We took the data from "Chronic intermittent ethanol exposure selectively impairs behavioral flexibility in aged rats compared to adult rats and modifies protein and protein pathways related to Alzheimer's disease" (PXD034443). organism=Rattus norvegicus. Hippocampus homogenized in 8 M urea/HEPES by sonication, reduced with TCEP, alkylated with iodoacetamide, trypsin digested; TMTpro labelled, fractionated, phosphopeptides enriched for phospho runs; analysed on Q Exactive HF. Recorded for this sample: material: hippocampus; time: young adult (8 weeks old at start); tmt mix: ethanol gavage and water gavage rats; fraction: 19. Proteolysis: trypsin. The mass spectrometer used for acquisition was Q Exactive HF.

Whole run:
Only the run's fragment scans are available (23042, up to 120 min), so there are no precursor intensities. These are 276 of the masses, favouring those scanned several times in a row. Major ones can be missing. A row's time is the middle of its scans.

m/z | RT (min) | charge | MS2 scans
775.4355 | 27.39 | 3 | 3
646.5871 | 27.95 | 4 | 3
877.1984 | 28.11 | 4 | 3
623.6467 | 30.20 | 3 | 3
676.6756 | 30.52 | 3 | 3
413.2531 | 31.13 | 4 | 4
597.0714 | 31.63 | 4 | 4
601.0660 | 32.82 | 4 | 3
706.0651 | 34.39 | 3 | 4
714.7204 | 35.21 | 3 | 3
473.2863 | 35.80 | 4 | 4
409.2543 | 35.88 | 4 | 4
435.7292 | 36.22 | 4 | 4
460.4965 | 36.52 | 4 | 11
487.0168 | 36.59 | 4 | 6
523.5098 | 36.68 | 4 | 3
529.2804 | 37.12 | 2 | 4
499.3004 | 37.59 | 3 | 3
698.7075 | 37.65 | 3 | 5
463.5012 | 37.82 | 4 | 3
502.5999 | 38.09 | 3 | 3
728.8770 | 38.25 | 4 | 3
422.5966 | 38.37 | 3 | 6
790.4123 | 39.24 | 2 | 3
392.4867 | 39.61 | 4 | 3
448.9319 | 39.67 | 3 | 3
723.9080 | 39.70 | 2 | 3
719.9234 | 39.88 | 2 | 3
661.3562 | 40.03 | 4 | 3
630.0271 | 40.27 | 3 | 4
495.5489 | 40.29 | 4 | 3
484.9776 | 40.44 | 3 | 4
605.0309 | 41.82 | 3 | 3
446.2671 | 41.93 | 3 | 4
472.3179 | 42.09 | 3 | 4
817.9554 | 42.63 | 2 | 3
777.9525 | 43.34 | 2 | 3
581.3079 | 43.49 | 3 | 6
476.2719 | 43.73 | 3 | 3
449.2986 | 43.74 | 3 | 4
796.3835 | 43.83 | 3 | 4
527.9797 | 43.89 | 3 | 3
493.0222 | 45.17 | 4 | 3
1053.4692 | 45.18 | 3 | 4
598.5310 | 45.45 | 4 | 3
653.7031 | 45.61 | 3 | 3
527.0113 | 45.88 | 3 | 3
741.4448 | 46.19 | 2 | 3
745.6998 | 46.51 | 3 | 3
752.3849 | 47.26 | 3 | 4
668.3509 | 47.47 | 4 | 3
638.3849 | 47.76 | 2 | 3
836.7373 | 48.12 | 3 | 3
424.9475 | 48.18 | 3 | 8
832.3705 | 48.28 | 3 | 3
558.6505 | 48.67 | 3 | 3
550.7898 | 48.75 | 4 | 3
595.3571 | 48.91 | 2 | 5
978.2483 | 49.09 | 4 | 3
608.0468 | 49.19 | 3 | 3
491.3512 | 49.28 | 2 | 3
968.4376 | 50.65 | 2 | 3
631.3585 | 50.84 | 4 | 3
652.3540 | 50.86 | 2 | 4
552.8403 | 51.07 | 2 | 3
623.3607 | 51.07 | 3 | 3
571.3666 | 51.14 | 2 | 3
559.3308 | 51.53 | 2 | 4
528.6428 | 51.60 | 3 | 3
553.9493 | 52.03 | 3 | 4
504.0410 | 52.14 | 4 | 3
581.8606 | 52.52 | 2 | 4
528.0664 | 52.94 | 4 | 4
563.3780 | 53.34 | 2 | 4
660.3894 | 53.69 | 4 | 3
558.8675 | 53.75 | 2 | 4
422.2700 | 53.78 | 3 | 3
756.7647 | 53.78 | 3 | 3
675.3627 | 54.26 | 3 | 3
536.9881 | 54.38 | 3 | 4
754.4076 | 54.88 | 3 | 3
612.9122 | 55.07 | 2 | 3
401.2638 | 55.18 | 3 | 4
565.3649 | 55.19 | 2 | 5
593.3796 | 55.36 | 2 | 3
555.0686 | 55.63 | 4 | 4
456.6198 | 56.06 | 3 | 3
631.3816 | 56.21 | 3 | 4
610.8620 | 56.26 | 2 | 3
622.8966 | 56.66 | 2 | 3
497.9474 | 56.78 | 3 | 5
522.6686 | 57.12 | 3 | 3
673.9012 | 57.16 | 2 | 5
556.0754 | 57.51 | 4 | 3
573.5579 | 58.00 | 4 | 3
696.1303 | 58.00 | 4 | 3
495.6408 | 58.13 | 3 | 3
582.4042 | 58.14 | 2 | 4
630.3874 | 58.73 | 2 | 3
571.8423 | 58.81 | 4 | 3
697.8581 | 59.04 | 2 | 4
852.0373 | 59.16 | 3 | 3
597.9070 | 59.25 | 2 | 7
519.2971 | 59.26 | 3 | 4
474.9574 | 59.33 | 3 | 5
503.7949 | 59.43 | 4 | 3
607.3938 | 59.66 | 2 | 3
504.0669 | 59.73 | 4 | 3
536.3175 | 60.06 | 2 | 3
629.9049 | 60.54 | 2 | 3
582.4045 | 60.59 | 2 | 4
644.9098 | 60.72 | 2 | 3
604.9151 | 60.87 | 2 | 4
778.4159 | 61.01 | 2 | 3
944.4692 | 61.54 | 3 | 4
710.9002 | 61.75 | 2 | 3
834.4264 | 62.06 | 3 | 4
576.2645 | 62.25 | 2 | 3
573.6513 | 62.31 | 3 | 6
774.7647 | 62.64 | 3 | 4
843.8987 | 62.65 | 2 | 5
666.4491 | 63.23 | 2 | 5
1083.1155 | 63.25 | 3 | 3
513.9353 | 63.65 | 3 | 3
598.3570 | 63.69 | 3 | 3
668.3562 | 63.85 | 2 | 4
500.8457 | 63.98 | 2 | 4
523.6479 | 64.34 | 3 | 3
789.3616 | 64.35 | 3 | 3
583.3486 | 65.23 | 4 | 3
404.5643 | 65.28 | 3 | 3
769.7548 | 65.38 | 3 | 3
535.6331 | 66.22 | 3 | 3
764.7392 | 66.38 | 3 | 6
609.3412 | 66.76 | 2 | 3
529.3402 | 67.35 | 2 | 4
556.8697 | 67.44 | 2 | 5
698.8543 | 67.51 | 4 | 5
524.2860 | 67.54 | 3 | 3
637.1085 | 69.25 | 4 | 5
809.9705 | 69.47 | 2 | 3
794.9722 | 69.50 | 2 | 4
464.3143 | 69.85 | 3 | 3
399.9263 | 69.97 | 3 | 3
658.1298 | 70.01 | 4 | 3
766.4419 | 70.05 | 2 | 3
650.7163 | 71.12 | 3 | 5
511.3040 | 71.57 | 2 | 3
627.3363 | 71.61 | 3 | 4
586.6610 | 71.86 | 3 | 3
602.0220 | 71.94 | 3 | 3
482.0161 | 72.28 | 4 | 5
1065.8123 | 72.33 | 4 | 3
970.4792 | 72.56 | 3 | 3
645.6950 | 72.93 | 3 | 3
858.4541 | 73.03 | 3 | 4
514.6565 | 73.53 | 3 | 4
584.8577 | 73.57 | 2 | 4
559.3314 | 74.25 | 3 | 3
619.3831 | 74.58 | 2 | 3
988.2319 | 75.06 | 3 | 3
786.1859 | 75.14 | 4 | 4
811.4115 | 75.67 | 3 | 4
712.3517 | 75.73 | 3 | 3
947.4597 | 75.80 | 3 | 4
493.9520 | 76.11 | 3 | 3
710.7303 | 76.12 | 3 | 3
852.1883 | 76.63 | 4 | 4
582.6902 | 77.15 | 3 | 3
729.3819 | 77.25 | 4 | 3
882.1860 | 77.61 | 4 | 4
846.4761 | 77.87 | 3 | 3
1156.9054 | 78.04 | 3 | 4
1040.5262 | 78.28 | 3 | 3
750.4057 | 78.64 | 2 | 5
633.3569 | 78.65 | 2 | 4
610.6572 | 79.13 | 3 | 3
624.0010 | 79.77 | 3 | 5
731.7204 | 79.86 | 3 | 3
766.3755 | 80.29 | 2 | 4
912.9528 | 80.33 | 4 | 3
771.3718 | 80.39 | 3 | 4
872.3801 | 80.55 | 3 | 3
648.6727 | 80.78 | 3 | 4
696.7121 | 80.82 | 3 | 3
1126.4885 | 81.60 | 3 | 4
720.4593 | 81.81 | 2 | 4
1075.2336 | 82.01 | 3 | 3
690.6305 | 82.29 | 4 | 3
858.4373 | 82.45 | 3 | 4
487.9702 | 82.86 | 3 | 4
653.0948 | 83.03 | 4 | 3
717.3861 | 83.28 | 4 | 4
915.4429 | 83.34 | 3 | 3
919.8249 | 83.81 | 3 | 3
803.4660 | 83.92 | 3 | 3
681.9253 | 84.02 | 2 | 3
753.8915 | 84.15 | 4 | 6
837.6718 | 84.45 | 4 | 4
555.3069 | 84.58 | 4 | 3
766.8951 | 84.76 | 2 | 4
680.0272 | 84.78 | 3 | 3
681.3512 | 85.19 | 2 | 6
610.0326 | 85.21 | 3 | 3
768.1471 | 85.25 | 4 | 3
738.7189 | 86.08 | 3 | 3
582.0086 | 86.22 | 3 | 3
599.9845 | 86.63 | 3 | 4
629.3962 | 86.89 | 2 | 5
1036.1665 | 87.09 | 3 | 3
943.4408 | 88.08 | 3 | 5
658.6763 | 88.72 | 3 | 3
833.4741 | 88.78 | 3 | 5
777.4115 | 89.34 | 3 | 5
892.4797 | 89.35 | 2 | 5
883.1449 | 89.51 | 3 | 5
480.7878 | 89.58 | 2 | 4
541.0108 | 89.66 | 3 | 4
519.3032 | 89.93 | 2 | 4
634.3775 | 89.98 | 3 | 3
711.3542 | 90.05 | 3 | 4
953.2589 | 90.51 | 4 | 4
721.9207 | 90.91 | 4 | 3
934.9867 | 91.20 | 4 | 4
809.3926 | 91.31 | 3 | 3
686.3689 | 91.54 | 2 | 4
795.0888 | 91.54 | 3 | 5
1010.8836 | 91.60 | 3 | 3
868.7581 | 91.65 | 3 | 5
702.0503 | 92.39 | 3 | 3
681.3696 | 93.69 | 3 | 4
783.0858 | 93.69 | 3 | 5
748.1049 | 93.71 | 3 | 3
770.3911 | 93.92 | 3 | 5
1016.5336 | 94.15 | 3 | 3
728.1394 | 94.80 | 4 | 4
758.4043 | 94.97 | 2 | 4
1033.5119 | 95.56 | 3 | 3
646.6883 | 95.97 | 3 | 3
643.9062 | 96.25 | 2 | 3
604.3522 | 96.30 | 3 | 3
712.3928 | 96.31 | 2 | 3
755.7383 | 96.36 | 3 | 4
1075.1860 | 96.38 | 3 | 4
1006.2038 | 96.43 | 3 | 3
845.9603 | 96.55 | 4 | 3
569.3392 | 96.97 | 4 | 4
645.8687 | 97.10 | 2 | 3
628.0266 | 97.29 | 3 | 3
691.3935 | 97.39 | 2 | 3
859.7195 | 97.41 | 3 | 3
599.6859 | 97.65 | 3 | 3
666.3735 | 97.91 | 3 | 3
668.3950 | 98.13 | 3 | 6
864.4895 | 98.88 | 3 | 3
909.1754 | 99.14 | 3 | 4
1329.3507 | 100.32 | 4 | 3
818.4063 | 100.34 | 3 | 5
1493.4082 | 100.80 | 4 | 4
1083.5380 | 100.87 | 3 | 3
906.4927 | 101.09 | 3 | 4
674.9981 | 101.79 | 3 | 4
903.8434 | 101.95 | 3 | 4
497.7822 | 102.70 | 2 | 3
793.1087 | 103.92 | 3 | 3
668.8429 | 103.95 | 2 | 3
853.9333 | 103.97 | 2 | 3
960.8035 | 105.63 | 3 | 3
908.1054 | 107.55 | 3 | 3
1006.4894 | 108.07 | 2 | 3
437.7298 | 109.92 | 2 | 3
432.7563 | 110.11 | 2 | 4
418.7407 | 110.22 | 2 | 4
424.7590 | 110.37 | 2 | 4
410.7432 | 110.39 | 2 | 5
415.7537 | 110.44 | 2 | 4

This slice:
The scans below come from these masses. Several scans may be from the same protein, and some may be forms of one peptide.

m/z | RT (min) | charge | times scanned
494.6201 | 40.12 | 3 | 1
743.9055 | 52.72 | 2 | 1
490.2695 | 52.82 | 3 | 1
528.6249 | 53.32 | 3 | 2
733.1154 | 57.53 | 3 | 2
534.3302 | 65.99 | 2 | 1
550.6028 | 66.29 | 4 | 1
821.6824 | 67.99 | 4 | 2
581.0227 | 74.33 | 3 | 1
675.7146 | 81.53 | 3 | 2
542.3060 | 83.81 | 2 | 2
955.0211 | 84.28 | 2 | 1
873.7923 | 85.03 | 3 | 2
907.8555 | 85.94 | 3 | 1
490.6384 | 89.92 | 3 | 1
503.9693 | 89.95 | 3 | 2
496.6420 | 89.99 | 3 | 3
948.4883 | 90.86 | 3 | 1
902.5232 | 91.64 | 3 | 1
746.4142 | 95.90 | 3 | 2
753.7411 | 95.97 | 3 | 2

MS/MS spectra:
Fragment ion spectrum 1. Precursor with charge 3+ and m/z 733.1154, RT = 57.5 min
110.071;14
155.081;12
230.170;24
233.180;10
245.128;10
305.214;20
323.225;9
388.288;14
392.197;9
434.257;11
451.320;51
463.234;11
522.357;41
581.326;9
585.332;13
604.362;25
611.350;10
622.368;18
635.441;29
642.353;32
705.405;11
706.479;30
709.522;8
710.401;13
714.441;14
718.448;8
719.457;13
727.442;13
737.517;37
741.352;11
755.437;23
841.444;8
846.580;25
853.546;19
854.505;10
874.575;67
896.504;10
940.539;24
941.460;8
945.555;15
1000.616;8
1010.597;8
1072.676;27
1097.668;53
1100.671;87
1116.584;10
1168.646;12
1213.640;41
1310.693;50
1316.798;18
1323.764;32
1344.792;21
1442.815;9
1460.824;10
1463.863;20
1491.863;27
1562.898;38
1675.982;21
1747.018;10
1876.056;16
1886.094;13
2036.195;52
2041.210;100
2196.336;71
ID: (+304.21)-K(+304.21)HPEPFFALAK(+304.21)
Confidence in the match: 0.99
Labelled peaks:
m/z 1100.671: b4
m/z 874.575: b2
m/z 1097.668: y7
m/z 451.320: y1
m/z 522.357: y2
m/z 1562.898: b8
m/z 737.517: b1
m/z 1323.764: y9
m/z 706.479: y4
m/z 635.441: y3
m/z 1072.676: a4
m/z 1491.863: b7
m/z 846.580: a2
m/z 1344.792: b6
m/z 1675.982: b9
m/z 305.214: whole tag
m/z 1463.863: a7
m/z 853.546: y5
m/z 1316.798: a6
m/z 110.071: immonium H
m/z 727.442: parent-NH3^3+
m/z 463.234: int PFFA
m/z 1747.018: b10
m/z 245.128: int PF
m/z 1460.824: y10
m/z 392.197: int PFF
m/z 1442.815: y10-H2O
m/z 709.522: a1
m/z 1000.616: y6

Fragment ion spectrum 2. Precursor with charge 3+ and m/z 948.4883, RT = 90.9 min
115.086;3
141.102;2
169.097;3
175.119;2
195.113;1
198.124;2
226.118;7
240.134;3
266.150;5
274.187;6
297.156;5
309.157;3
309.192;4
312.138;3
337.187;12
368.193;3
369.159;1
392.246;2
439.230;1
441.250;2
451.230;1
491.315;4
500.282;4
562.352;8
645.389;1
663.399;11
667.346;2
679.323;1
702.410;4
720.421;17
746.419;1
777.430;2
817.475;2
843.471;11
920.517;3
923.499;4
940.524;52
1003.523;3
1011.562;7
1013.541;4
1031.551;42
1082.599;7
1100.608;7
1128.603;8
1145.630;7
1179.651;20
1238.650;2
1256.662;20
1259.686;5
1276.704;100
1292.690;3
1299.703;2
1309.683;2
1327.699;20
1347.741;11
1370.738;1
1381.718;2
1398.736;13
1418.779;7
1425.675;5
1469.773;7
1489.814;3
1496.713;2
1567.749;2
ID: (+304.21)-SVATGPMT(+79.97)PQAAAPPAAPPVFPEVR
Confidence in the match: 0.95
Labelled peaks:
m/z 1276.704: y12
m/z 940.524: y8
m/z 1031.551: b8-H3PO4
m/z 1256.662: b10-H3PO4
m/z 1327.699: b11-H3PO4
m/z 1179.651: y11
m/z 720.421: b5
m/z 1398.736: b12-H3PO4
m/z 337.187: int AAPP
m/z 843.471: y7
m/z 1347.741: y13
m/z 663.399: b4
m/z 562.352: b3
m/z 1128.603: b9-H3PO4
m/z 1469.773: b13-H3PO4
m/z 1418.779: y14
m/z 226.118: int PQ
m/z 1082.599: y10
m/z 1011.562: y9
m/z 274.187: y2
m/z 297.156: int PQA
m/z 1259.686: y12-NH3
m/z 266.150: int APP
m/z 1425.675: b11
m/z 500.282: y4
m/z 491.315: b2
m/z 702.410: b5-H2O
m/z 1013.541: y20-H3PO4^2+
m/z 923.499: y8-NH3
m/z 368.193: int PQAA
m/z 169.097: int AP
m/z 240.134: int AAP
m/z 1489.814: y15
m/z 392.246: b1
m/z 141.102: int AP-CO
m/z 817.475: b6
m/z 1567.749: b13
m/z 441.250: int PPVF
m/z 175.119: y1
m/z 667.346: int PPVFPE
m/z 1496.713: b12
m/z 198.124: int PQ-CO
m/z 439.230: int PQAAA
m/z 195.113: int PP
m/z 746.419: y6
m/z 645.389: b4-H2O

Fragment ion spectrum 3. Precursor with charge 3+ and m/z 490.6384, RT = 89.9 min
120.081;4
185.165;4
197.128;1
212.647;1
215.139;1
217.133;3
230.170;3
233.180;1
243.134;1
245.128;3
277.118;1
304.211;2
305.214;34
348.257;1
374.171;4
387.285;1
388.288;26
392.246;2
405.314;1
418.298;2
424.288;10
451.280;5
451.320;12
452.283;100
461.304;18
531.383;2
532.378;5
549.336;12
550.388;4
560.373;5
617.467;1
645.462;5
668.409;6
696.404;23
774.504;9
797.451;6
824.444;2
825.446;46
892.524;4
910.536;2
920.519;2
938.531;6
ID: none found

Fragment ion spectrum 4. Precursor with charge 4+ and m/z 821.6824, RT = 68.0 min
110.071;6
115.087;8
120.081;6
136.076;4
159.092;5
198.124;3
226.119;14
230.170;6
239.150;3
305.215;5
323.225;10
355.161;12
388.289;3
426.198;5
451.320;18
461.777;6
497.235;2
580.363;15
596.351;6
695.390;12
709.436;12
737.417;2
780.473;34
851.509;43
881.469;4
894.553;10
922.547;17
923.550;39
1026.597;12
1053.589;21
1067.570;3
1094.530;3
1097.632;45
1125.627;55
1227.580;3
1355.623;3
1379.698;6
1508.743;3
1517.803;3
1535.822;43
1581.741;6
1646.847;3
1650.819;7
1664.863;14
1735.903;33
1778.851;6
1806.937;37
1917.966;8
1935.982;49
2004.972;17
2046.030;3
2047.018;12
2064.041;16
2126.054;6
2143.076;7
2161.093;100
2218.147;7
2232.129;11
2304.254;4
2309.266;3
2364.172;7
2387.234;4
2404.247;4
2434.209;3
ID: VRPGSVLAAAMAPQEAAEPVRDVSWDEK(+304.21)
Confidence in the match: 0.90
Labelled peaks:
m/z 851.509: b9
m/z 780.473: b8
m/z 1053.589: b11
m/z 451.320: y1
m/z 922.547: b10
m/z 580.363: y2
m/z 355.161: int PQE
m/z 695.390: y3
m/z 709.436: b7
m/z 894.553: a10
m/z 1917.966: y14-NH3
m/z 2143.076: y16-NH3
m/z 461.777: b10^2+
m/z 596.351: b6
m/z 120.081: b2-NH3^2+
m/z 426.198: int APQE
m/z 159.092: immonium W
m/z 305.215: whole tag
m/z 881.469: y4
m/z 1517.803: y10-NH3
m/z 1646.847: y11-NH3
m/z 239.150: b2-NH3
m/z 1067.570: y6
m/z 497.235: int PQEAA

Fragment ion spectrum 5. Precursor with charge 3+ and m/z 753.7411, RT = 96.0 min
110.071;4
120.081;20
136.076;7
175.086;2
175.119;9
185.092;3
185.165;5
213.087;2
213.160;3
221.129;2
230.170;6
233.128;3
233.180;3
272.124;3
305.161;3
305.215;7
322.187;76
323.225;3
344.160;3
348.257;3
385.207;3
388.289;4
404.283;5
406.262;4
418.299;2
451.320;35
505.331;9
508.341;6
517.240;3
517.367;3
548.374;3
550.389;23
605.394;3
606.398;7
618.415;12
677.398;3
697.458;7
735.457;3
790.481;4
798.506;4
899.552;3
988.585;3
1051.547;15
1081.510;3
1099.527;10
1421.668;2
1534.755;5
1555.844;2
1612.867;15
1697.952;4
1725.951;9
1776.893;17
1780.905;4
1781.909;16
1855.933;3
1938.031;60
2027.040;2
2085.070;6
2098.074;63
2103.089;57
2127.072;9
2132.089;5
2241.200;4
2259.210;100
ID: no reliable match

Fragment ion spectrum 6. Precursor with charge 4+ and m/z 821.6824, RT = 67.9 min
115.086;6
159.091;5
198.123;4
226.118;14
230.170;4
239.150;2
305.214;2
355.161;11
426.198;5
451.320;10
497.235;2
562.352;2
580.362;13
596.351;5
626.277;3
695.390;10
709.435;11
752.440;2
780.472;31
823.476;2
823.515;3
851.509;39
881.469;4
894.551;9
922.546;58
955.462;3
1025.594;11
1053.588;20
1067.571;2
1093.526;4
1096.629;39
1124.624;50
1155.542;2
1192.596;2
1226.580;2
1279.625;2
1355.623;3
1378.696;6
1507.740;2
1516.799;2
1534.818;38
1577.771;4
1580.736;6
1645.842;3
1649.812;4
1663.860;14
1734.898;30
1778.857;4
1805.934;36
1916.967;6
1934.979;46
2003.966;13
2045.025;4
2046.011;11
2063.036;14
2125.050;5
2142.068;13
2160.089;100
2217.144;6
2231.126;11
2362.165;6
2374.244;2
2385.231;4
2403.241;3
The same precursor as scan 4 and at about the same time. The peaks in common include that scan's b9, b10, b11, y1, y2, y3, y4 and y6.
ID: VRPGSVLAAAMAPQEAAEPVRDVSWDEK(+304.21)
Confidence in the match: 0.99
Labelled peaks:
m/z 2160.089: y16
m/z 922.546: b10
m/z 1124.624: b12
m/z 1934.979: y14
m/z 851.509: b9
m/z 1096.629: a12
m/z 1534.818: y10
m/z 1805.934: y13
m/z 780.472: b8
m/z 1734.898: y12
m/z 1053.588: b11
m/z 226.118: int PQ
m/z 2063.036: y15
m/z 1663.860: y11
m/z 2142.068: y16-H2O
m/z 580.362: y2
m/z 2231.126: y17
m/z 2046.011: y15-NH3
m/z 709.435: b7
m/z 1025.594: a11
m/z 355.161: int PQE
m/z 451.320: y1
m/z 695.390: y3
m/z 894.551: a10
m/z 1916.967: y14-H2O
m/z 2362.165: y18
m/z 2217.144: b22
m/z 426.198: int APQE
m/z 159.091: immonium W
m/z 596.351: b6
m/z 881.469: y4
m/z 2385.231: b24-H2O
m/z 2045.025: y15-H2O
m/z 198.123: int PQ-CO
m/z 1645.842: y11-H2O
m/z 823.515: a9
m/z 2403.241: b24
m/z 626.277: int PQEAAE
m/z 562.352: y2-H2O
m/z 1067.571: y6
m/z 239.150: b2-NH3
m/z 305.214: whole tag
m/z 1279.625: y21-NH3^2+
m/z 497.235: int PQEAA
m/z 1516.799: y10-H2O

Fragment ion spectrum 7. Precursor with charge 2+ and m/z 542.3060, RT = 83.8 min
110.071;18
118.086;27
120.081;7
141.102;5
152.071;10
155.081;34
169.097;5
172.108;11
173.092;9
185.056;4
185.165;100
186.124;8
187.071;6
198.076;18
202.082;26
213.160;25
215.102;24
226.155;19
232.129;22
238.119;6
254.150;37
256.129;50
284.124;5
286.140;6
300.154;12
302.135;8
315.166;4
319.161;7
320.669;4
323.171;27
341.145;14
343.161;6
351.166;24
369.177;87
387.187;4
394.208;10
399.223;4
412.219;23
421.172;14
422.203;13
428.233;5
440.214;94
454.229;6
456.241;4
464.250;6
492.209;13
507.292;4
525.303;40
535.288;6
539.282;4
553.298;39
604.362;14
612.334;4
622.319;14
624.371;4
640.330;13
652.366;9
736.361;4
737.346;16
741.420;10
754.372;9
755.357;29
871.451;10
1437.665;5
ID: none found

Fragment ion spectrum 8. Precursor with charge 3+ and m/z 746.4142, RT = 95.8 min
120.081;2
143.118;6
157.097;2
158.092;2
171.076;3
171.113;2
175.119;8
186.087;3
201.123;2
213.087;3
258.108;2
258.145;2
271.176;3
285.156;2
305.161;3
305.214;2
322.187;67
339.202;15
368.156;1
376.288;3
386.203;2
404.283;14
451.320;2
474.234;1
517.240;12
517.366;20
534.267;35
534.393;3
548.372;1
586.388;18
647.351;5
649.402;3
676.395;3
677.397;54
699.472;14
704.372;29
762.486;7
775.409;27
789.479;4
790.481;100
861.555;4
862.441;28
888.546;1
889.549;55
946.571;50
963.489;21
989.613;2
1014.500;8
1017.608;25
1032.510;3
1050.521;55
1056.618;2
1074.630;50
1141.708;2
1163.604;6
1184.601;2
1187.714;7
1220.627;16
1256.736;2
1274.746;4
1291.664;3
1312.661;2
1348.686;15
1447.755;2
ID: (+304.21)-VIC(+57.02)LVGAGISTSAGIPDFR
Confidence in the match: 0.99
Labelled peaks:
m/z 790.481: b4
m/z 322.187: y2
m/z 1050.521: y10
m/z 889.549: b5
m/z 677.397: b3
m/z 1074.630: b8
m/z 946.571: b6
m/z 534.267: y4
m/z 704.372: y6
m/z 862.441: y8
m/z 775.409: y7
m/z 1017.608: b7
m/z 963.489: y9
m/z 517.366: b2
m/z 1220.627: y12
m/z 1348.686: y14
m/z 339.202: int AGIP
m/z 404.283: b1
m/z 517.240: y4-NH3
m/z 175.119: y1
m/z 1187.714: b9
m/z 762.486: a4
m/z 143.118: int GI-CO
m/z 1163.604: y11
m/z 647.351: y5
m/z 861.555: a5
m/z 1274.746: b10
m/z 1032.510: y10-H2O
m/z 305.161: y2-NH3
m/z 376.288: a1
m/z 649.402: a3
m/z 1291.664: y13
m/z 186.087: int GAG
m/z 213.087: int PD
m/z 120.081: immonium F
m/z 258.145: int GIS
m/z 157.097: int VG
m/z 1256.736: b10-H2O
m/z 285.156: int VGAG
m/z 989.613: a7
m/z 201.123: int IS
m/z 1056.618: b8-H2O
m/z 1447.755: y15
m/z 158.092: y1-NH3
m/z 305.214: whole tag
m/z 171.113: int GI

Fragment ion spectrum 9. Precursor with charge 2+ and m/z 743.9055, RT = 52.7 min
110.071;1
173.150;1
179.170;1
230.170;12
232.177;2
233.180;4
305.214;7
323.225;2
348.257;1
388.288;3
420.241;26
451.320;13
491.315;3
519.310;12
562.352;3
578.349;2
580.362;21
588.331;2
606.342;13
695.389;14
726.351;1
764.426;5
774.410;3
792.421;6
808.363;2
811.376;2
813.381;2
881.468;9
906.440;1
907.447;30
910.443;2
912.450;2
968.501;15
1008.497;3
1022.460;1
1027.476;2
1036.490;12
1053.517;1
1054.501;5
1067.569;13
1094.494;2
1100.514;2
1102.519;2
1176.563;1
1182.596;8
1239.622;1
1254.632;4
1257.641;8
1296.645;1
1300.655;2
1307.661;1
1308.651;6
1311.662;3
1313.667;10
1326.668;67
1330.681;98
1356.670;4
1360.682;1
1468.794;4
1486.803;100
Against scan 4, this peptide measures about 1796.90 Da lighter. The peaks in common include that scan's y1, y2, y3, y4 and y6.
ID: (+304.21)-DVSWDEK(+304.21)
Confidence in the match: 0.99
Labelled peaks:
m/z 1486.803: parent
m/z 907.447: b5
m/z 420.241: b1
m/z 580.362: y2
m/z 968.501: y5
m/z 695.389: y3
m/z 606.342: b3
m/z 1067.569: y6
m/z 451.320: y1
m/z 1036.490: b6
m/z 519.310: b2
m/z 881.468: y4
m/z 305.214: whole tag
m/z 792.421: b4
m/z 764.426: a4
m/z 491.315: a2
m/z 774.410: b4-H2O
m/z 1008.497: a6
m/z 562.352: y2-H2O
m/z 578.349: a3
m/z 588.331: b3-H2O

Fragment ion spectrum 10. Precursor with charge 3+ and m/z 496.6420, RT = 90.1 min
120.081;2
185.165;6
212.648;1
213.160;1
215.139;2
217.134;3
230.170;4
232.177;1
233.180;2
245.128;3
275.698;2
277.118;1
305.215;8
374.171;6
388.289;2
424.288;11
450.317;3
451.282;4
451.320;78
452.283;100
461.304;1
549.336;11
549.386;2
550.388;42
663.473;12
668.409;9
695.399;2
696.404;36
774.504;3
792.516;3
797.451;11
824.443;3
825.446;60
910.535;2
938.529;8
ID: (+304.21)-FPFELVK(+304.21)
Confidence in the match: 0.55
Other possibilities: (+304.21)-FPFEIVK(+304.21), 0.45
Labelled peaks (first sequence):
m/z 452.283: b1
m/z 451.320: y1
m/z 825.446: b4
m/z 550.388: y2
m/z 696.404: b3
m/z 663.473: y3
m/z 549.336: b2
m/z 424.288: a1
m/z 797.451: a4
m/z 668.409: a3
m/z 938.529: b5
m/z 305.215: whole tag
m/z 374.171: int PFE
m/z 185.165: int LV-CO
m/z 792.516: y4
m/z 217.134: int PF-CO
m/z 245.128: int PF
m/z 774.504: y4-H2O
m/z 120.081: immonium F
m/z 275.698: y2^2+
m/z 910.535: a5
m/z 213.160: int LV
m/z 277.118: int FE

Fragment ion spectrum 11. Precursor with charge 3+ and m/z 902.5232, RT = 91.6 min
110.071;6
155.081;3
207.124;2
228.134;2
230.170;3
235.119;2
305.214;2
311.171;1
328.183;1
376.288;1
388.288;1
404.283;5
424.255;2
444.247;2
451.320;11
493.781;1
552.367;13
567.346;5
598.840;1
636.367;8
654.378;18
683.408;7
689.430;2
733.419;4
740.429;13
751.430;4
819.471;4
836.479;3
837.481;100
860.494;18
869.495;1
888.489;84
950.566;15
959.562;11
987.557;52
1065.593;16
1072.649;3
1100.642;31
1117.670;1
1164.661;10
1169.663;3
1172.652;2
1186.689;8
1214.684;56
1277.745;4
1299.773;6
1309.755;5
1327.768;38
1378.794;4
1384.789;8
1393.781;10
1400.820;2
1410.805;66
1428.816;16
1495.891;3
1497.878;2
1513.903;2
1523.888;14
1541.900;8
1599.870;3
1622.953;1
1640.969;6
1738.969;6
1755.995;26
ID: (+304.21)-VYSPHVLNLTLVDLPGMTK(+304.21)
Confidence in the match: 0.99
Labelled peaks:
m/z 837.481: y5
m/z 888.489: b5
m/z 1410.805: b10-H2O
m/z 1214.684: b8
m/z 987.557: b6
m/z 1327.768: b9
m/z 1100.642: b7
m/z 1755.995: b13
m/z 860.494: a5
m/z 654.378: b3
m/z 1065.593: y7
m/z 1428.816: b10
m/z 950.566: y6
m/z 1523.888: b11-H2O
m/z 552.367: y2
m/z 740.429: y4
m/z 959.562: a6
m/z 451.320: y1
m/z 1164.661: y8
m/z 636.367: b3-H2O
m/z 1541.900: b11
m/z 1186.689: a8
m/z 683.408: y3
m/z 1738.969: b13-NH3
m/z 110.071: immonium H
m/z 1640.969: b12
m/z 1299.773: a9
m/z 404.283: b1
m/z 1309.755: b9-H2O
m/z 567.346: b2
m/z 1378.794: y10
m/z 1277.745: y9
m/z 819.471: y5-H2O
m/z 751.430: b4
m/z 733.419: b4-H2O
m/z 1072.649: a7
m/z 155.081: int PG
m/z 305.214: whole tag
m/z 1400.820: a10
m/z 228.134: int LN
m/z 1513.903: a11
m/z 235.119: int PH
m/z 207.124: int PH-CO
m/z 598.840: b8-H2O^2+
m/z 1622.953: b12-H2O
m/z 376.288: a1
m/z 869.495: b13-H2O^2+

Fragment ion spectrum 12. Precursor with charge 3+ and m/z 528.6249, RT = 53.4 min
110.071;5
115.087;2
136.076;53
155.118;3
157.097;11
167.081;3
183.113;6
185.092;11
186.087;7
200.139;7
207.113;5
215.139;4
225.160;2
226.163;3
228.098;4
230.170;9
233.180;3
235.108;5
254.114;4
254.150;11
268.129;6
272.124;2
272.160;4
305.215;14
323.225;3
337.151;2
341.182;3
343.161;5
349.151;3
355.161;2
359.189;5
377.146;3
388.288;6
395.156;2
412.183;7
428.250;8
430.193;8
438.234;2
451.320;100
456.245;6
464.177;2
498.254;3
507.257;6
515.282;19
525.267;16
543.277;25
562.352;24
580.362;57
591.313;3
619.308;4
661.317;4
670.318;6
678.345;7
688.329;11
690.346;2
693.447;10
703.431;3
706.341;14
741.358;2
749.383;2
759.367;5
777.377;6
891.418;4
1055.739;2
ID: SPSTGLYANLEK(+304.21)
Confidence in the match: 0.99
Labelled peaks:
m/z 451.320: y1
m/z 580.362: y2
m/z 136.076: immonium Y
m/z 543.277: b6
m/z 562.352: y2-H2O
m/z 515.282: a6
m/z 525.267: b6-H2O
m/z 706.341: b7
m/z 305.215: whole tag
m/z 254.150: int TGL-H2O
m/z 157.097: a2
m/z 185.092: b2
m/z 688.329: b7-H2O
m/z 693.447: y3
m/z 430.193: b5
m/z 678.345: a7
m/z 412.183: b5-H2O
m/z 186.087: int AN
m/z 777.377: b8
m/z 456.245: int PSTGL
m/z 343.161: int PSTG
m/z 235.108: int YA
m/z 759.367: b8-H2O
m/z 207.113: int YA-CO
m/z 254.114: b3-H2O
m/z 891.418: b9
m/z 619.308: int PSTGLY
m/z 272.160: int TGL
m/z 226.163: y1^2+
m/z 349.151: int YAN
m/z 167.081: b2-H2O
m/z 355.161: b4-H2O
m/z 272.124: b3
m/z 749.383: a8

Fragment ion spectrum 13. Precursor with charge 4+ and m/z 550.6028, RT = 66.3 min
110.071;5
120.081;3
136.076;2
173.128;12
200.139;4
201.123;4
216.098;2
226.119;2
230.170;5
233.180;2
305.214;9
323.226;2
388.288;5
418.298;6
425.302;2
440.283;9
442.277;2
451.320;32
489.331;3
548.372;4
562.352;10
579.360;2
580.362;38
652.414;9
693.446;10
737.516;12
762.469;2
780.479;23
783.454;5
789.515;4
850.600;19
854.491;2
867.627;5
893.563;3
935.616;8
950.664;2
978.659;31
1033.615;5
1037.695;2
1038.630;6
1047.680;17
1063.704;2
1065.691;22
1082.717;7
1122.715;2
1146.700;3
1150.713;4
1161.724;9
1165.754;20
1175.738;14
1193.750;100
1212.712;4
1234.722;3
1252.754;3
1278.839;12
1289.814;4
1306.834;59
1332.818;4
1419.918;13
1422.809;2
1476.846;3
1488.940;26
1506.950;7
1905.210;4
ID: (+304.21)-K(+304.21)LQSQLLSIEK(+304.21)
Confidence in the match: 0.70
Other possibilities: (+304.21)-K(+304.21)LQSQLLSLEK(+304.21), 0.25
Labelled peaks (first sequence):
m/z 1193.750: b5
m/z 1306.834: b6
m/z 580.362: y2
m/z 451.320: y1
m/z 978.659: b3
m/z 1488.940: b8-H2O
m/z 780.479: y4
m/z 1065.691: b4
m/z 1165.754: a5
m/z 850.600: b2
m/z 1047.680: b4-H2O
m/z 1175.738: b5-H2O
m/z 1419.918: b7
m/z 1278.839: a6
m/z 173.128: int LS-CO
m/z 737.516: b1
m/z 693.446: y3
m/z 562.352: y2-H2O
m/z 305.214: whole tag
m/z 1506.950: b8
m/z 201.123: int LS
m/z 1289.814: b6-NH3
m/z 893.563: y5
m/z 216.098: int QS
m/z 950.664: a3
m/z 762.469: y4-H2O
m/z 1037.695: a4

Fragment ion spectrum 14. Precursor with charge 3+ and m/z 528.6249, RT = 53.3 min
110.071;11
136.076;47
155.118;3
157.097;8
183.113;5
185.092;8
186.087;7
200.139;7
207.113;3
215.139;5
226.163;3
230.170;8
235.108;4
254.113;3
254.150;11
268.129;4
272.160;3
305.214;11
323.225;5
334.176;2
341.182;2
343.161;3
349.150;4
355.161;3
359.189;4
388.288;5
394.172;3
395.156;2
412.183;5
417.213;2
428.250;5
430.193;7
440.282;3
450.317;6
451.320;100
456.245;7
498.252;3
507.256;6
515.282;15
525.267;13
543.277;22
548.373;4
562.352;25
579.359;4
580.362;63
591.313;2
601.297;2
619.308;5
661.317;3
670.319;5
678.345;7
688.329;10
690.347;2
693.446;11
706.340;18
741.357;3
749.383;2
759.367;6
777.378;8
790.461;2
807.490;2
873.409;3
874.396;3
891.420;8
The same precursor as scan 12 and at about the same time. The peaks in common include that scan's b6, b7, b8, b9, y1, y1^2+, y2 and y3.
ID: SPSTGLYANLEK(+304.21)
Confidence in the match: 0.99
Labelled peaks:
m/z 451.320: y1
m/z 580.362: y2
m/z 136.076: immonium Y
m/z 562.352: y2-H2O
m/z 543.277: b6
m/z 706.340: b7
m/z 515.282: a6
m/z 525.267: b6-H2O
m/z 305.214: whole tag
m/z 254.150: int TGL-H2O
m/z 693.446: y3
m/z 688.329: b7-H2O
m/z 777.378: b8
m/z 157.097: a2
m/z 185.092: b2
m/z 891.420: b9
m/z 678.345: a7
m/z 456.245: int PSTGL
m/z 186.087: int AN
m/z 430.193: b5
m/z 759.367: b8-H2O
m/z 412.183: b5-H2O
m/z 619.308: int PSTGLY
m/z 235.108: int YA
m/z 349.150: int YAN
m/z 207.113: int YA-CO
m/z 343.161: int PSTG
m/z 226.163: y1^2+
m/z 874.396: b9-NH3
m/z 355.161: b4-H2O
m/z 254.113: b3-H2O
m/z 272.160: int TGL
m/z 873.409: b9-H2O
m/z 790.461: y4-NH3
m/z 749.383: a8
m/z 807.490: y4
m/z 334.176: int GLY

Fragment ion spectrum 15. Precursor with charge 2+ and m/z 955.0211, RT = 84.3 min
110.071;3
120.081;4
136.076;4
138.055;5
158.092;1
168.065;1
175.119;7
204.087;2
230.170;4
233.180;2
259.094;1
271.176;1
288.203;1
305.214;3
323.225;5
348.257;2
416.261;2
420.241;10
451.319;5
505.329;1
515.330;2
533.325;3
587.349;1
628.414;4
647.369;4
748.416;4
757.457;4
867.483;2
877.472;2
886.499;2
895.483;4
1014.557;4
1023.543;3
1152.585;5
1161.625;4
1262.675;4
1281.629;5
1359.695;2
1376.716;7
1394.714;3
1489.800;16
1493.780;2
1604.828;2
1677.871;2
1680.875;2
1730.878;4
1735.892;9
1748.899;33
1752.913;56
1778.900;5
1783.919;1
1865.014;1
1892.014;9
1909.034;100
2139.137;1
ID: (+304.21)-DINTFQEEIVQLR
Confidence in the match: 0.99
Labelled peaks:
m/z 1909.034: parent
m/z 1489.800: y12
m/z 420.241: b1
m/z 175.119: y1
m/z 1376.716: y11
m/z 1281.629: b8
m/z 1152.585: b7
m/z 757.457: y6
m/z 120.081: immonium F
m/z 895.483: b5
m/z 1161.625: y9
m/z 628.414: y5
m/z 748.416: b4
m/z 1014.557: y8
m/z 1262.675: y10
m/z 647.369: b3
m/z 305.214: whole tag
m/z 1023.543: b6
m/z 533.325: b2
m/z 1394.714: b9
m/z 886.499: y7
m/z 1493.780: b10
m/z 515.330: y4
m/z 1359.695: y11-NH3
m/z 877.472: b5-H2O
m/z 416.261: y3
m/z 288.203: y2
m/z 158.092: y1-NH3
m/z 505.329: a2
m/z 271.176: y2-NH3

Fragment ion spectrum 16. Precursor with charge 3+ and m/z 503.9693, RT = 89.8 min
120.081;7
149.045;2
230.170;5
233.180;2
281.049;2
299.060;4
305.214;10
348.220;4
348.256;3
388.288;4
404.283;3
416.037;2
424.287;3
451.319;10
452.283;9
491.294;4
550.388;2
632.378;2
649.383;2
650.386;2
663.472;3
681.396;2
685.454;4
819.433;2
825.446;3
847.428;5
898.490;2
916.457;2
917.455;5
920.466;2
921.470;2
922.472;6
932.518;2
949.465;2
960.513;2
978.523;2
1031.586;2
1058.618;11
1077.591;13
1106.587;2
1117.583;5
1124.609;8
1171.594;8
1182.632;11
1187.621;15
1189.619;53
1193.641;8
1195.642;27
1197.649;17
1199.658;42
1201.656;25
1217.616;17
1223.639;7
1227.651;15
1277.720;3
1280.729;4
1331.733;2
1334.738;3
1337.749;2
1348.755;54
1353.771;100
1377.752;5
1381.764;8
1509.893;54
ID: (+304.21)-FPFELVK(+304.21) with a sodium ion in place of a proton (+21.982 Da); the site is not settled
Confidence in the match: 0.30
Other possibilities: (+304.21)-FPFEIVK(+304.21) plus a sodium ion in place of a proton (+21.982 Da), site not determined, 0.05
Labelled peaks (first sequence):
m/z 1509.893: parent
m/z 1058.618: y6
m/z 305.214: whole tag
m/z 451.319: y1
m/z 452.283: b1
m/z 120.081: immonium F
m/z 847.428: b4
m/z 663.472: y3
m/z 424.287: a1
m/z 819.433: a4
m/z 960.513: b5
m/z 550.388: y2
m/z 932.518: a5

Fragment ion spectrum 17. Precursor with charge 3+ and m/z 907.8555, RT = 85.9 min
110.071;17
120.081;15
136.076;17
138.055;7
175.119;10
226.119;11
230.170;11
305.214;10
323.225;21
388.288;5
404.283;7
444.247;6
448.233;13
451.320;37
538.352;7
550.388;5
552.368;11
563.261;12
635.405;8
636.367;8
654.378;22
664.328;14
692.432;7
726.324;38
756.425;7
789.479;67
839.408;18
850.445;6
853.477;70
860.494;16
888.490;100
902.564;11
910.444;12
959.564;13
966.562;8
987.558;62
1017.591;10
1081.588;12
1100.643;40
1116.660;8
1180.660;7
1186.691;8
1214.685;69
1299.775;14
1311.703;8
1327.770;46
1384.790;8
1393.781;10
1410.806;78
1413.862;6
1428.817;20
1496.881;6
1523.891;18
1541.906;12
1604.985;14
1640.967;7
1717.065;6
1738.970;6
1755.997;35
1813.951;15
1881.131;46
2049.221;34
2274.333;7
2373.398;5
Relative to scan 11, this peptide measures about 16.00 Da heavier. Recurring here: that scan's b8, b9, b10, b11, b12, b13, y1 and y2. Moved by the same mass: scan 11's y4 to 756.425, y5 to 853.477, y6 to 966.562, y7 to 1081.588, y8 to 1180.660.
ID: (+304.21)-VYSPHVLNLTLVDLPGM(+15.99)TK(+304.21)
Confidence in the match: 0.99
Labelled peaks:
m/z 888.490: b5
m/z 1410.806: b10-H2O
m/z 853.477: y5
m/z 1214.685: b8
m/z 789.479: y5-CH4SO
m/z 987.558: b6
m/z 1327.770: b9
m/z 1100.643: b7
m/z 451.320: y1
m/z 1755.997: b13
m/z 654.378: b3
m/z 1428.817: b10
m/z 1523.891: b11-H2O
m/z 136.076: immonium Y
m/z 110.071: immonium H
m/z 860.494: a5
m/z 1299.775: a9
m/z 959.564: a6
m/z 1081.588: y7
m/z 1541.906: b11
m/z 552.368: y2
m/z 902.564: y6-CH4SO
m/z 305.214: whole tag
m/z 1017.591: y7-CH4SO
m/z 966.562: y6
m/z 636.367: b3-H2O
m/z 1186.691: a8
m/z 1116.660: y8-CH4SO
m/z 635.405: y3-CH4SO
m/z 404.283: b1
m/z 1640.967: b12
m/z 1180.660: y8
m/z 756.425: y4
m/z 1738.970: b13-NH3

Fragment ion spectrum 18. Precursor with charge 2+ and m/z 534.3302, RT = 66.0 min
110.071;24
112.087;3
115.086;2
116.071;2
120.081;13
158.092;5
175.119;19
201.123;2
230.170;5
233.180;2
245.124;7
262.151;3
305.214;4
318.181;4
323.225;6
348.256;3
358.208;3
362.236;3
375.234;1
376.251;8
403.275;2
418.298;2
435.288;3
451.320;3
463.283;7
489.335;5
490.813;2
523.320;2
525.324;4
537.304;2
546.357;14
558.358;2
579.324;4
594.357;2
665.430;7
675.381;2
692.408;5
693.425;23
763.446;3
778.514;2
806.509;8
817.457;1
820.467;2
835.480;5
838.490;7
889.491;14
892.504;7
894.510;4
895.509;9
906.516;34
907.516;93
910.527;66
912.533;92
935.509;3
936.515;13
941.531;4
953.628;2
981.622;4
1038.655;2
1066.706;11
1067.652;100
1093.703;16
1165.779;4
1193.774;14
ID: (+304.21)-ALGFLSR
Confidence in the match: 0.99
Labelled peaks:
m/z 1067.652: parent
m/z 693.425: b4
m/z 175.119: y1
m/z 546.357: b3
m/z 120.081: immonium F
m/z 806.509: b5
m/z 376.251: b1
m/z 245.124: y2-NH3
m/z 665.430: a4
m/z 692.408: y6
m/z 158.092: y1-NH3
m/z 489.335: b2
m/z 525.324: parent-H2O^2+
m/z 579.324: y5
m/z 305.214: whole tag
m/z 358.208: y3-NH3
m/z 348.256: a1
m/z 262.151: y2
m/z 112.087: immonium R-NH3
m/z 778.514: a5
m/z 675.381: y6-NH3
m/z 375.234: y3

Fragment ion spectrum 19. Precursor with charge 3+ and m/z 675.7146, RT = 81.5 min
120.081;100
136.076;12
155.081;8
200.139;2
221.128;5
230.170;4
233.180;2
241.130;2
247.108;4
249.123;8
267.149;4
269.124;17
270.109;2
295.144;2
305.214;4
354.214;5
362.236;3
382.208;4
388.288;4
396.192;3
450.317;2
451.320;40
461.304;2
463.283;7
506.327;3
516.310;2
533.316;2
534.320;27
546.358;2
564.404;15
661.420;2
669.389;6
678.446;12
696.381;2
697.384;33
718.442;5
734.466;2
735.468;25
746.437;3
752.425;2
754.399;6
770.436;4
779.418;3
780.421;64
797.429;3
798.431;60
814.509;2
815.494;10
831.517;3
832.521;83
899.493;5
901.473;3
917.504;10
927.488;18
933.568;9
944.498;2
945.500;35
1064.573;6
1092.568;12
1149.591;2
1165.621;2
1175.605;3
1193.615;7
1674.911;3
ID: (+304.21)-GTAYTFFTPGNLK(+304.21)
Confidence in the match: 0.99
Labelled peaks:
m/z 120.081: immonium F
m/z 832.521: y5
m/z 780.421: b5-H2O
m/z 798.431: b5
m/z 451.320: y1
m/z 945.500: b6
m/z 697.384: b4
m/z 534.320: b3
m/z 735.468: y4
m/z 927.488: b6-H2O
m/z 269.124: int PGN
m/z 564.404: y2
m/z 678.446: y3
m/z 1092.568: b7
m/z 136.076: immonium Y
m/z 815.494: y5-NH3
m/z 917.504: a6
m/z 933.568: y6
m/z 155.081: int PG
m/z 249.123: int TF
m/z 1193.615: b8
m/z 463.283: b2
m/z 669.389: a4
m/z 1064.573: a7
m/z 718.442: y4-NH3
m/z 221.128: int TF-CO
m/z 305.214: whole tag
m/z 770.436: a5
m/z 267.149: int FF-CO
m/z 382.208: int PGNL
m/z 1175.605: b8-H2O
m/z 396.192: int TFF
m/z 362.236: b1
m/z 506.327: a3
m/z 516.310: b3-H2O
m/z 295.144: int FF
m/z 1165.621: a8
m/z 661.420: y3-NH3

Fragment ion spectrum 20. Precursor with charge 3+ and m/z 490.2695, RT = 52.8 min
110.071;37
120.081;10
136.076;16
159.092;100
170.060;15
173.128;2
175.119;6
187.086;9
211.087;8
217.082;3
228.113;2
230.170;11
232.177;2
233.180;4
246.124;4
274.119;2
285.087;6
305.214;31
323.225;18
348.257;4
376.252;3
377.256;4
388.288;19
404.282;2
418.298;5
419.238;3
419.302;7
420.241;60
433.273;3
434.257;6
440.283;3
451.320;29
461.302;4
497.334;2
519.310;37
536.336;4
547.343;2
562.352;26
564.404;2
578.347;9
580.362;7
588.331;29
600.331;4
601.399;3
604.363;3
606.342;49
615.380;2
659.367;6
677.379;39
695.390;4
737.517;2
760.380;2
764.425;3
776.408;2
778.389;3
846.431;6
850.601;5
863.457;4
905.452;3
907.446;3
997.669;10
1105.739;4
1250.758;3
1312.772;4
ID: (+304.21)-DVSWDE(-18.01)K(+304.21)
Confidence in the match: 0.50
Other possibilities: (+304.21)-DVSWD(-18.01)EK(+304.21), 0.40
Labelled peaks (first sequence):
m/z 159.092: immonium W
m/z 420.241: b1
m/z 606.342: b3
m/z 677.379: y3
m/z 519.310: b2
m/z 305.214: whole tag
m/z 451.320: y1
m/z 588.331: b3-H2O
m/z 562.352: y2
m/z 578.347: a3
m/z 846.431: y4-NH3
m/z 659.367: y3-H2O
m/z 246.124: int SW-CO
m/z 863.457: y4
m/z 907.446: b5
m/z 274.119: int SW

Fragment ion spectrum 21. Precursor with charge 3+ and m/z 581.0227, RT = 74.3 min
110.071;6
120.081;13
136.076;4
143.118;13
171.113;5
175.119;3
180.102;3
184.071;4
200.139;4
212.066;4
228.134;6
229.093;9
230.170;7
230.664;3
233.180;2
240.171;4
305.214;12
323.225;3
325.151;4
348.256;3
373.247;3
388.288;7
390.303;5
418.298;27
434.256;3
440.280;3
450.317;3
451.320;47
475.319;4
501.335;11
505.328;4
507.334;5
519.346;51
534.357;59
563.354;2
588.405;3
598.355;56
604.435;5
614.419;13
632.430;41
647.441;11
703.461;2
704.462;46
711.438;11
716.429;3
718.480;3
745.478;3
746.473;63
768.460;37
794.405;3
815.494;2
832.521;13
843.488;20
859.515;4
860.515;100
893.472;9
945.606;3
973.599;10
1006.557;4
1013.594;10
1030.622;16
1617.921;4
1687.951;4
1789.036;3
ID: (+304.21)-LTINNIGIM(+15.99)K(+304.21)
Confidence in the match: 0.99
Labelled peaks:
m/z 860.515: b5
m/z 746.473: b4
m/z 534.357: y2-CH4SO
m/z 598.355: y2
m/z 519.346: b2
m/z 451.320: y1
m/z 704.462: y4-CH4SO
m/z 632.430: b3
m/z 768.460: y4
m/z 418.298: b1
m/z 843.488: b5-NH3
m/z 1030.622: b7
m/z 614.419: b3-H2O
m/z 143.118: int IG-CO
m/z 832.521: a5
m/z 305.214: whole tag
m/z 711.438: y3
m/z 647.441: y3-CH4SO
m/z 501.335: b2-H2O
m/z 973.599: b6
m/z 1013.594: b7-NH3
m/z 229.093: int NN
m/z 228.134: int IN
m/z 604.435: a3
m/z 171.113: int IG
m/z 390.303: a1
m/z 200.139: int IN-CO
m/z 718.480: a4
m/z 945.606: a6

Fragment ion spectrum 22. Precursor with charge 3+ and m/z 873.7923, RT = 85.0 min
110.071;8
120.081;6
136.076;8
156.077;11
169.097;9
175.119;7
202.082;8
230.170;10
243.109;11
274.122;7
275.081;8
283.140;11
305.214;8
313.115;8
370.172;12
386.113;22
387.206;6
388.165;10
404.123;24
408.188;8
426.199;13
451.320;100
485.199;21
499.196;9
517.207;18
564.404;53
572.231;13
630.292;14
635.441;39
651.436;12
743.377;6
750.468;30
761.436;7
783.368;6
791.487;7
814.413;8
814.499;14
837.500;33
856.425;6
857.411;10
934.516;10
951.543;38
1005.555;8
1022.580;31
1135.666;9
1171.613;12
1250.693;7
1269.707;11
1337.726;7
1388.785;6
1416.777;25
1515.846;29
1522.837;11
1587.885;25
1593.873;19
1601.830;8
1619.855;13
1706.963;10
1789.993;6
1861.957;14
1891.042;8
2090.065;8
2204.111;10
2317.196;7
ID: ENC(+57.02)LILAVSPANSDLANSDALK(+304.21)
Confidence in the match: 0.99
Labelled peaks:
m/z 451.320: y1
m/z 564.404: y2
m/z 635.441: y3
m/z 951.543: y6
m/z 837.500: y5
m/z 1022.580: y7
m/z 750.468: y4
m/z 404.123: b3
m/z 386.113: b3-H2O
m/z 485.199: int PANSD
m/z 517.207: b4
m/z 630.292: b5
m/z 1619.855: y13
m/z 370.172: int SPAN
m/z 283.140: int PAN
m/z 934.516: y6-NH3
m/z 388.165: int NC(+57.02)L
m/z 1135.666: y8
m/z 499.196: b4-H2O
m/z 169.097: int PA
m/z 1005.555: y7-NH3
m/z 305.214: whole tag
m/z 814.413: b7
m/z 202.082: int NS
m/z 275.081: int NC(+57.02)
m/z 1250.693: y9
m/z 1337.726: y10
m/z 274.122: int C(+57.02)L
m/z 387.206: int C(+57.02)LI
m/z 743.377: b6

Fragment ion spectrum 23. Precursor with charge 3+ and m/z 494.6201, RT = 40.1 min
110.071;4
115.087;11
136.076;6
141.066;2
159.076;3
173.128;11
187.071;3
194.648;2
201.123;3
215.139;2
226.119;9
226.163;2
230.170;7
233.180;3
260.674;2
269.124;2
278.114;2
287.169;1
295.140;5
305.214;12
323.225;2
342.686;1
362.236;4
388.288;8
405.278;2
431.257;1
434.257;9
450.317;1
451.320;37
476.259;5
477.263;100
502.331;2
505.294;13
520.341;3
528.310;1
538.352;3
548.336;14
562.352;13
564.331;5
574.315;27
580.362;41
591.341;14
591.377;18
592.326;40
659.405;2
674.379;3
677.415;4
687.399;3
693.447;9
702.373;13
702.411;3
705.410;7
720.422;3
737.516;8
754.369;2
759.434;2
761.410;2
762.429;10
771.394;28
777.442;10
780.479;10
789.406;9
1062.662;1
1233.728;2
ID: (+304.21)-GDPQSLEK(+304.21)
Confidence in the match: 0.99
Labelled peaks:
m/z 477.263: b2
m/z 580.362: y2
m/z 451.320: y1
m/z 771.394: b5-H2O
m/z 574.315: b3
m/z 702.373: b4
m/z 562.352: y2-H2O
m/z 305.214: whole tag
m/z 173.128: int SL-CO
m/z 780.479: y4
m/z 226.119: int PQ
m/z 693.447: y3
m/z 789.406: b5
m/z 362.236: b1
m/z 201.123: int SL
m/z 674.379: a4
m/z 761.410: a5
m/z 226.163: y1^2+

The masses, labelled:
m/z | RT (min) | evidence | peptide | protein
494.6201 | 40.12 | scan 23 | (+304.21)-GDPQSLEK(+304.21) | Gprin1
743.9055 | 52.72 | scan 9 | (+304.21)-DVSWDEK(+304.21) | Gprin1
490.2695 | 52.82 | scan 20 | (+304.21)-DVSWDE(-18.01)K(+304.21) (site uncertain) | Gprin1
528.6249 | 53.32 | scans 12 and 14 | SPSTGLYANLEK(+304.21) | Sirt2
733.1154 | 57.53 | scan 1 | (+304.21)-K(+304.21)HPEPFFALAK(+304.21) | Sirt2
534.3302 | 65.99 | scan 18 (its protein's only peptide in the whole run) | (+304.21)-ALGFLSR | Tmem186 (rests on one peptide)
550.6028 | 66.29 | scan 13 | (+304.21)-K(+304.21)LQSQLLSIEK(+304.21) (I or L uncertain) | Dnm1 (or a close relative)
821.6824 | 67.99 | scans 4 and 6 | VRPGSVLAAAMAPQEAAEPVRDVSWDEK(+304.21) | Gprin1
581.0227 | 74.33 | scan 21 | (+304.21)-LTINNIGIM(+15.99)K(+304.21) | Dnm1
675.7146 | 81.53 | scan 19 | (+304.21)-GTAYTFFTPGNLK(+304.21) | Ddx17
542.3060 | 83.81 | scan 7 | no label | -
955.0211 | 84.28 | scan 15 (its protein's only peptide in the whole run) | (+304.21)-DINTFQEEIVQLR | Gcc2 (rests on one peptide)
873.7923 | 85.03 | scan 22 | ENC(+57.02)LILAVSPANSDLANSDALK(+304.21) | Dnm1
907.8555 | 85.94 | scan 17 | (+304.21)-VYSPHVLNLTLVDLPGM(+15.99)TK(+304.21) | Dnm1
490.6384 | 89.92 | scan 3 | no label | -
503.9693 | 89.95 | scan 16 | (+304.21)-FPFELVK(+304.21), carrying a sodium ion in place of a proton (+21.982 Da) at an undetermined site (only a guess) | Dnm1 (or a close relative), if the peptide is right
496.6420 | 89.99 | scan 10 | (+304.21)-FPFELVK(+304.21) (I or L uncertain) | Dnm1 (or a close relative)
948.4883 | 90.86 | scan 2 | (+304.21)-SVATGPMT(+79.97)PQAAAPPAAPPVFPEVR | Gprin1
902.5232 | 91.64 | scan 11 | (+304.21)-VYSPHVLNLTLVDLPGMTK(+304.21) | Dnm1
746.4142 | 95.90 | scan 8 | (+304.21)-VIC(+57.02)LVGAGISTSAGIPDFR | Sirt2
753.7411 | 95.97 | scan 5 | no label | -

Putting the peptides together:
- Scans 1, 8, 12 and 14: 3 peptides of NAD-dependent protein deacetylase sirtuin-2 (Sirt2, Q5RJQ4). These scans cover residues 42-72 and 89-99 of its 350 residues.
- Scans 2, 4, 6, 9, 20 and 23: 4 peptides of G protein-regulated inducer of neurite outgrowth 1 (Gprin1, A0A8I6AJM0). These scans cover residues 446-453 and 772-824 of its 914 residues.
- Scans 10, 11, 13, 17, 21 and 22: 5 peptides of Dynamin-1 (Dnm1, P21575). These scans cover residues 124-142, 167-188, 299-309, 370-376 and 526-535 of its 864 residues. 2 of the peptides could also come from a close relative. Scan 16 may belong here too.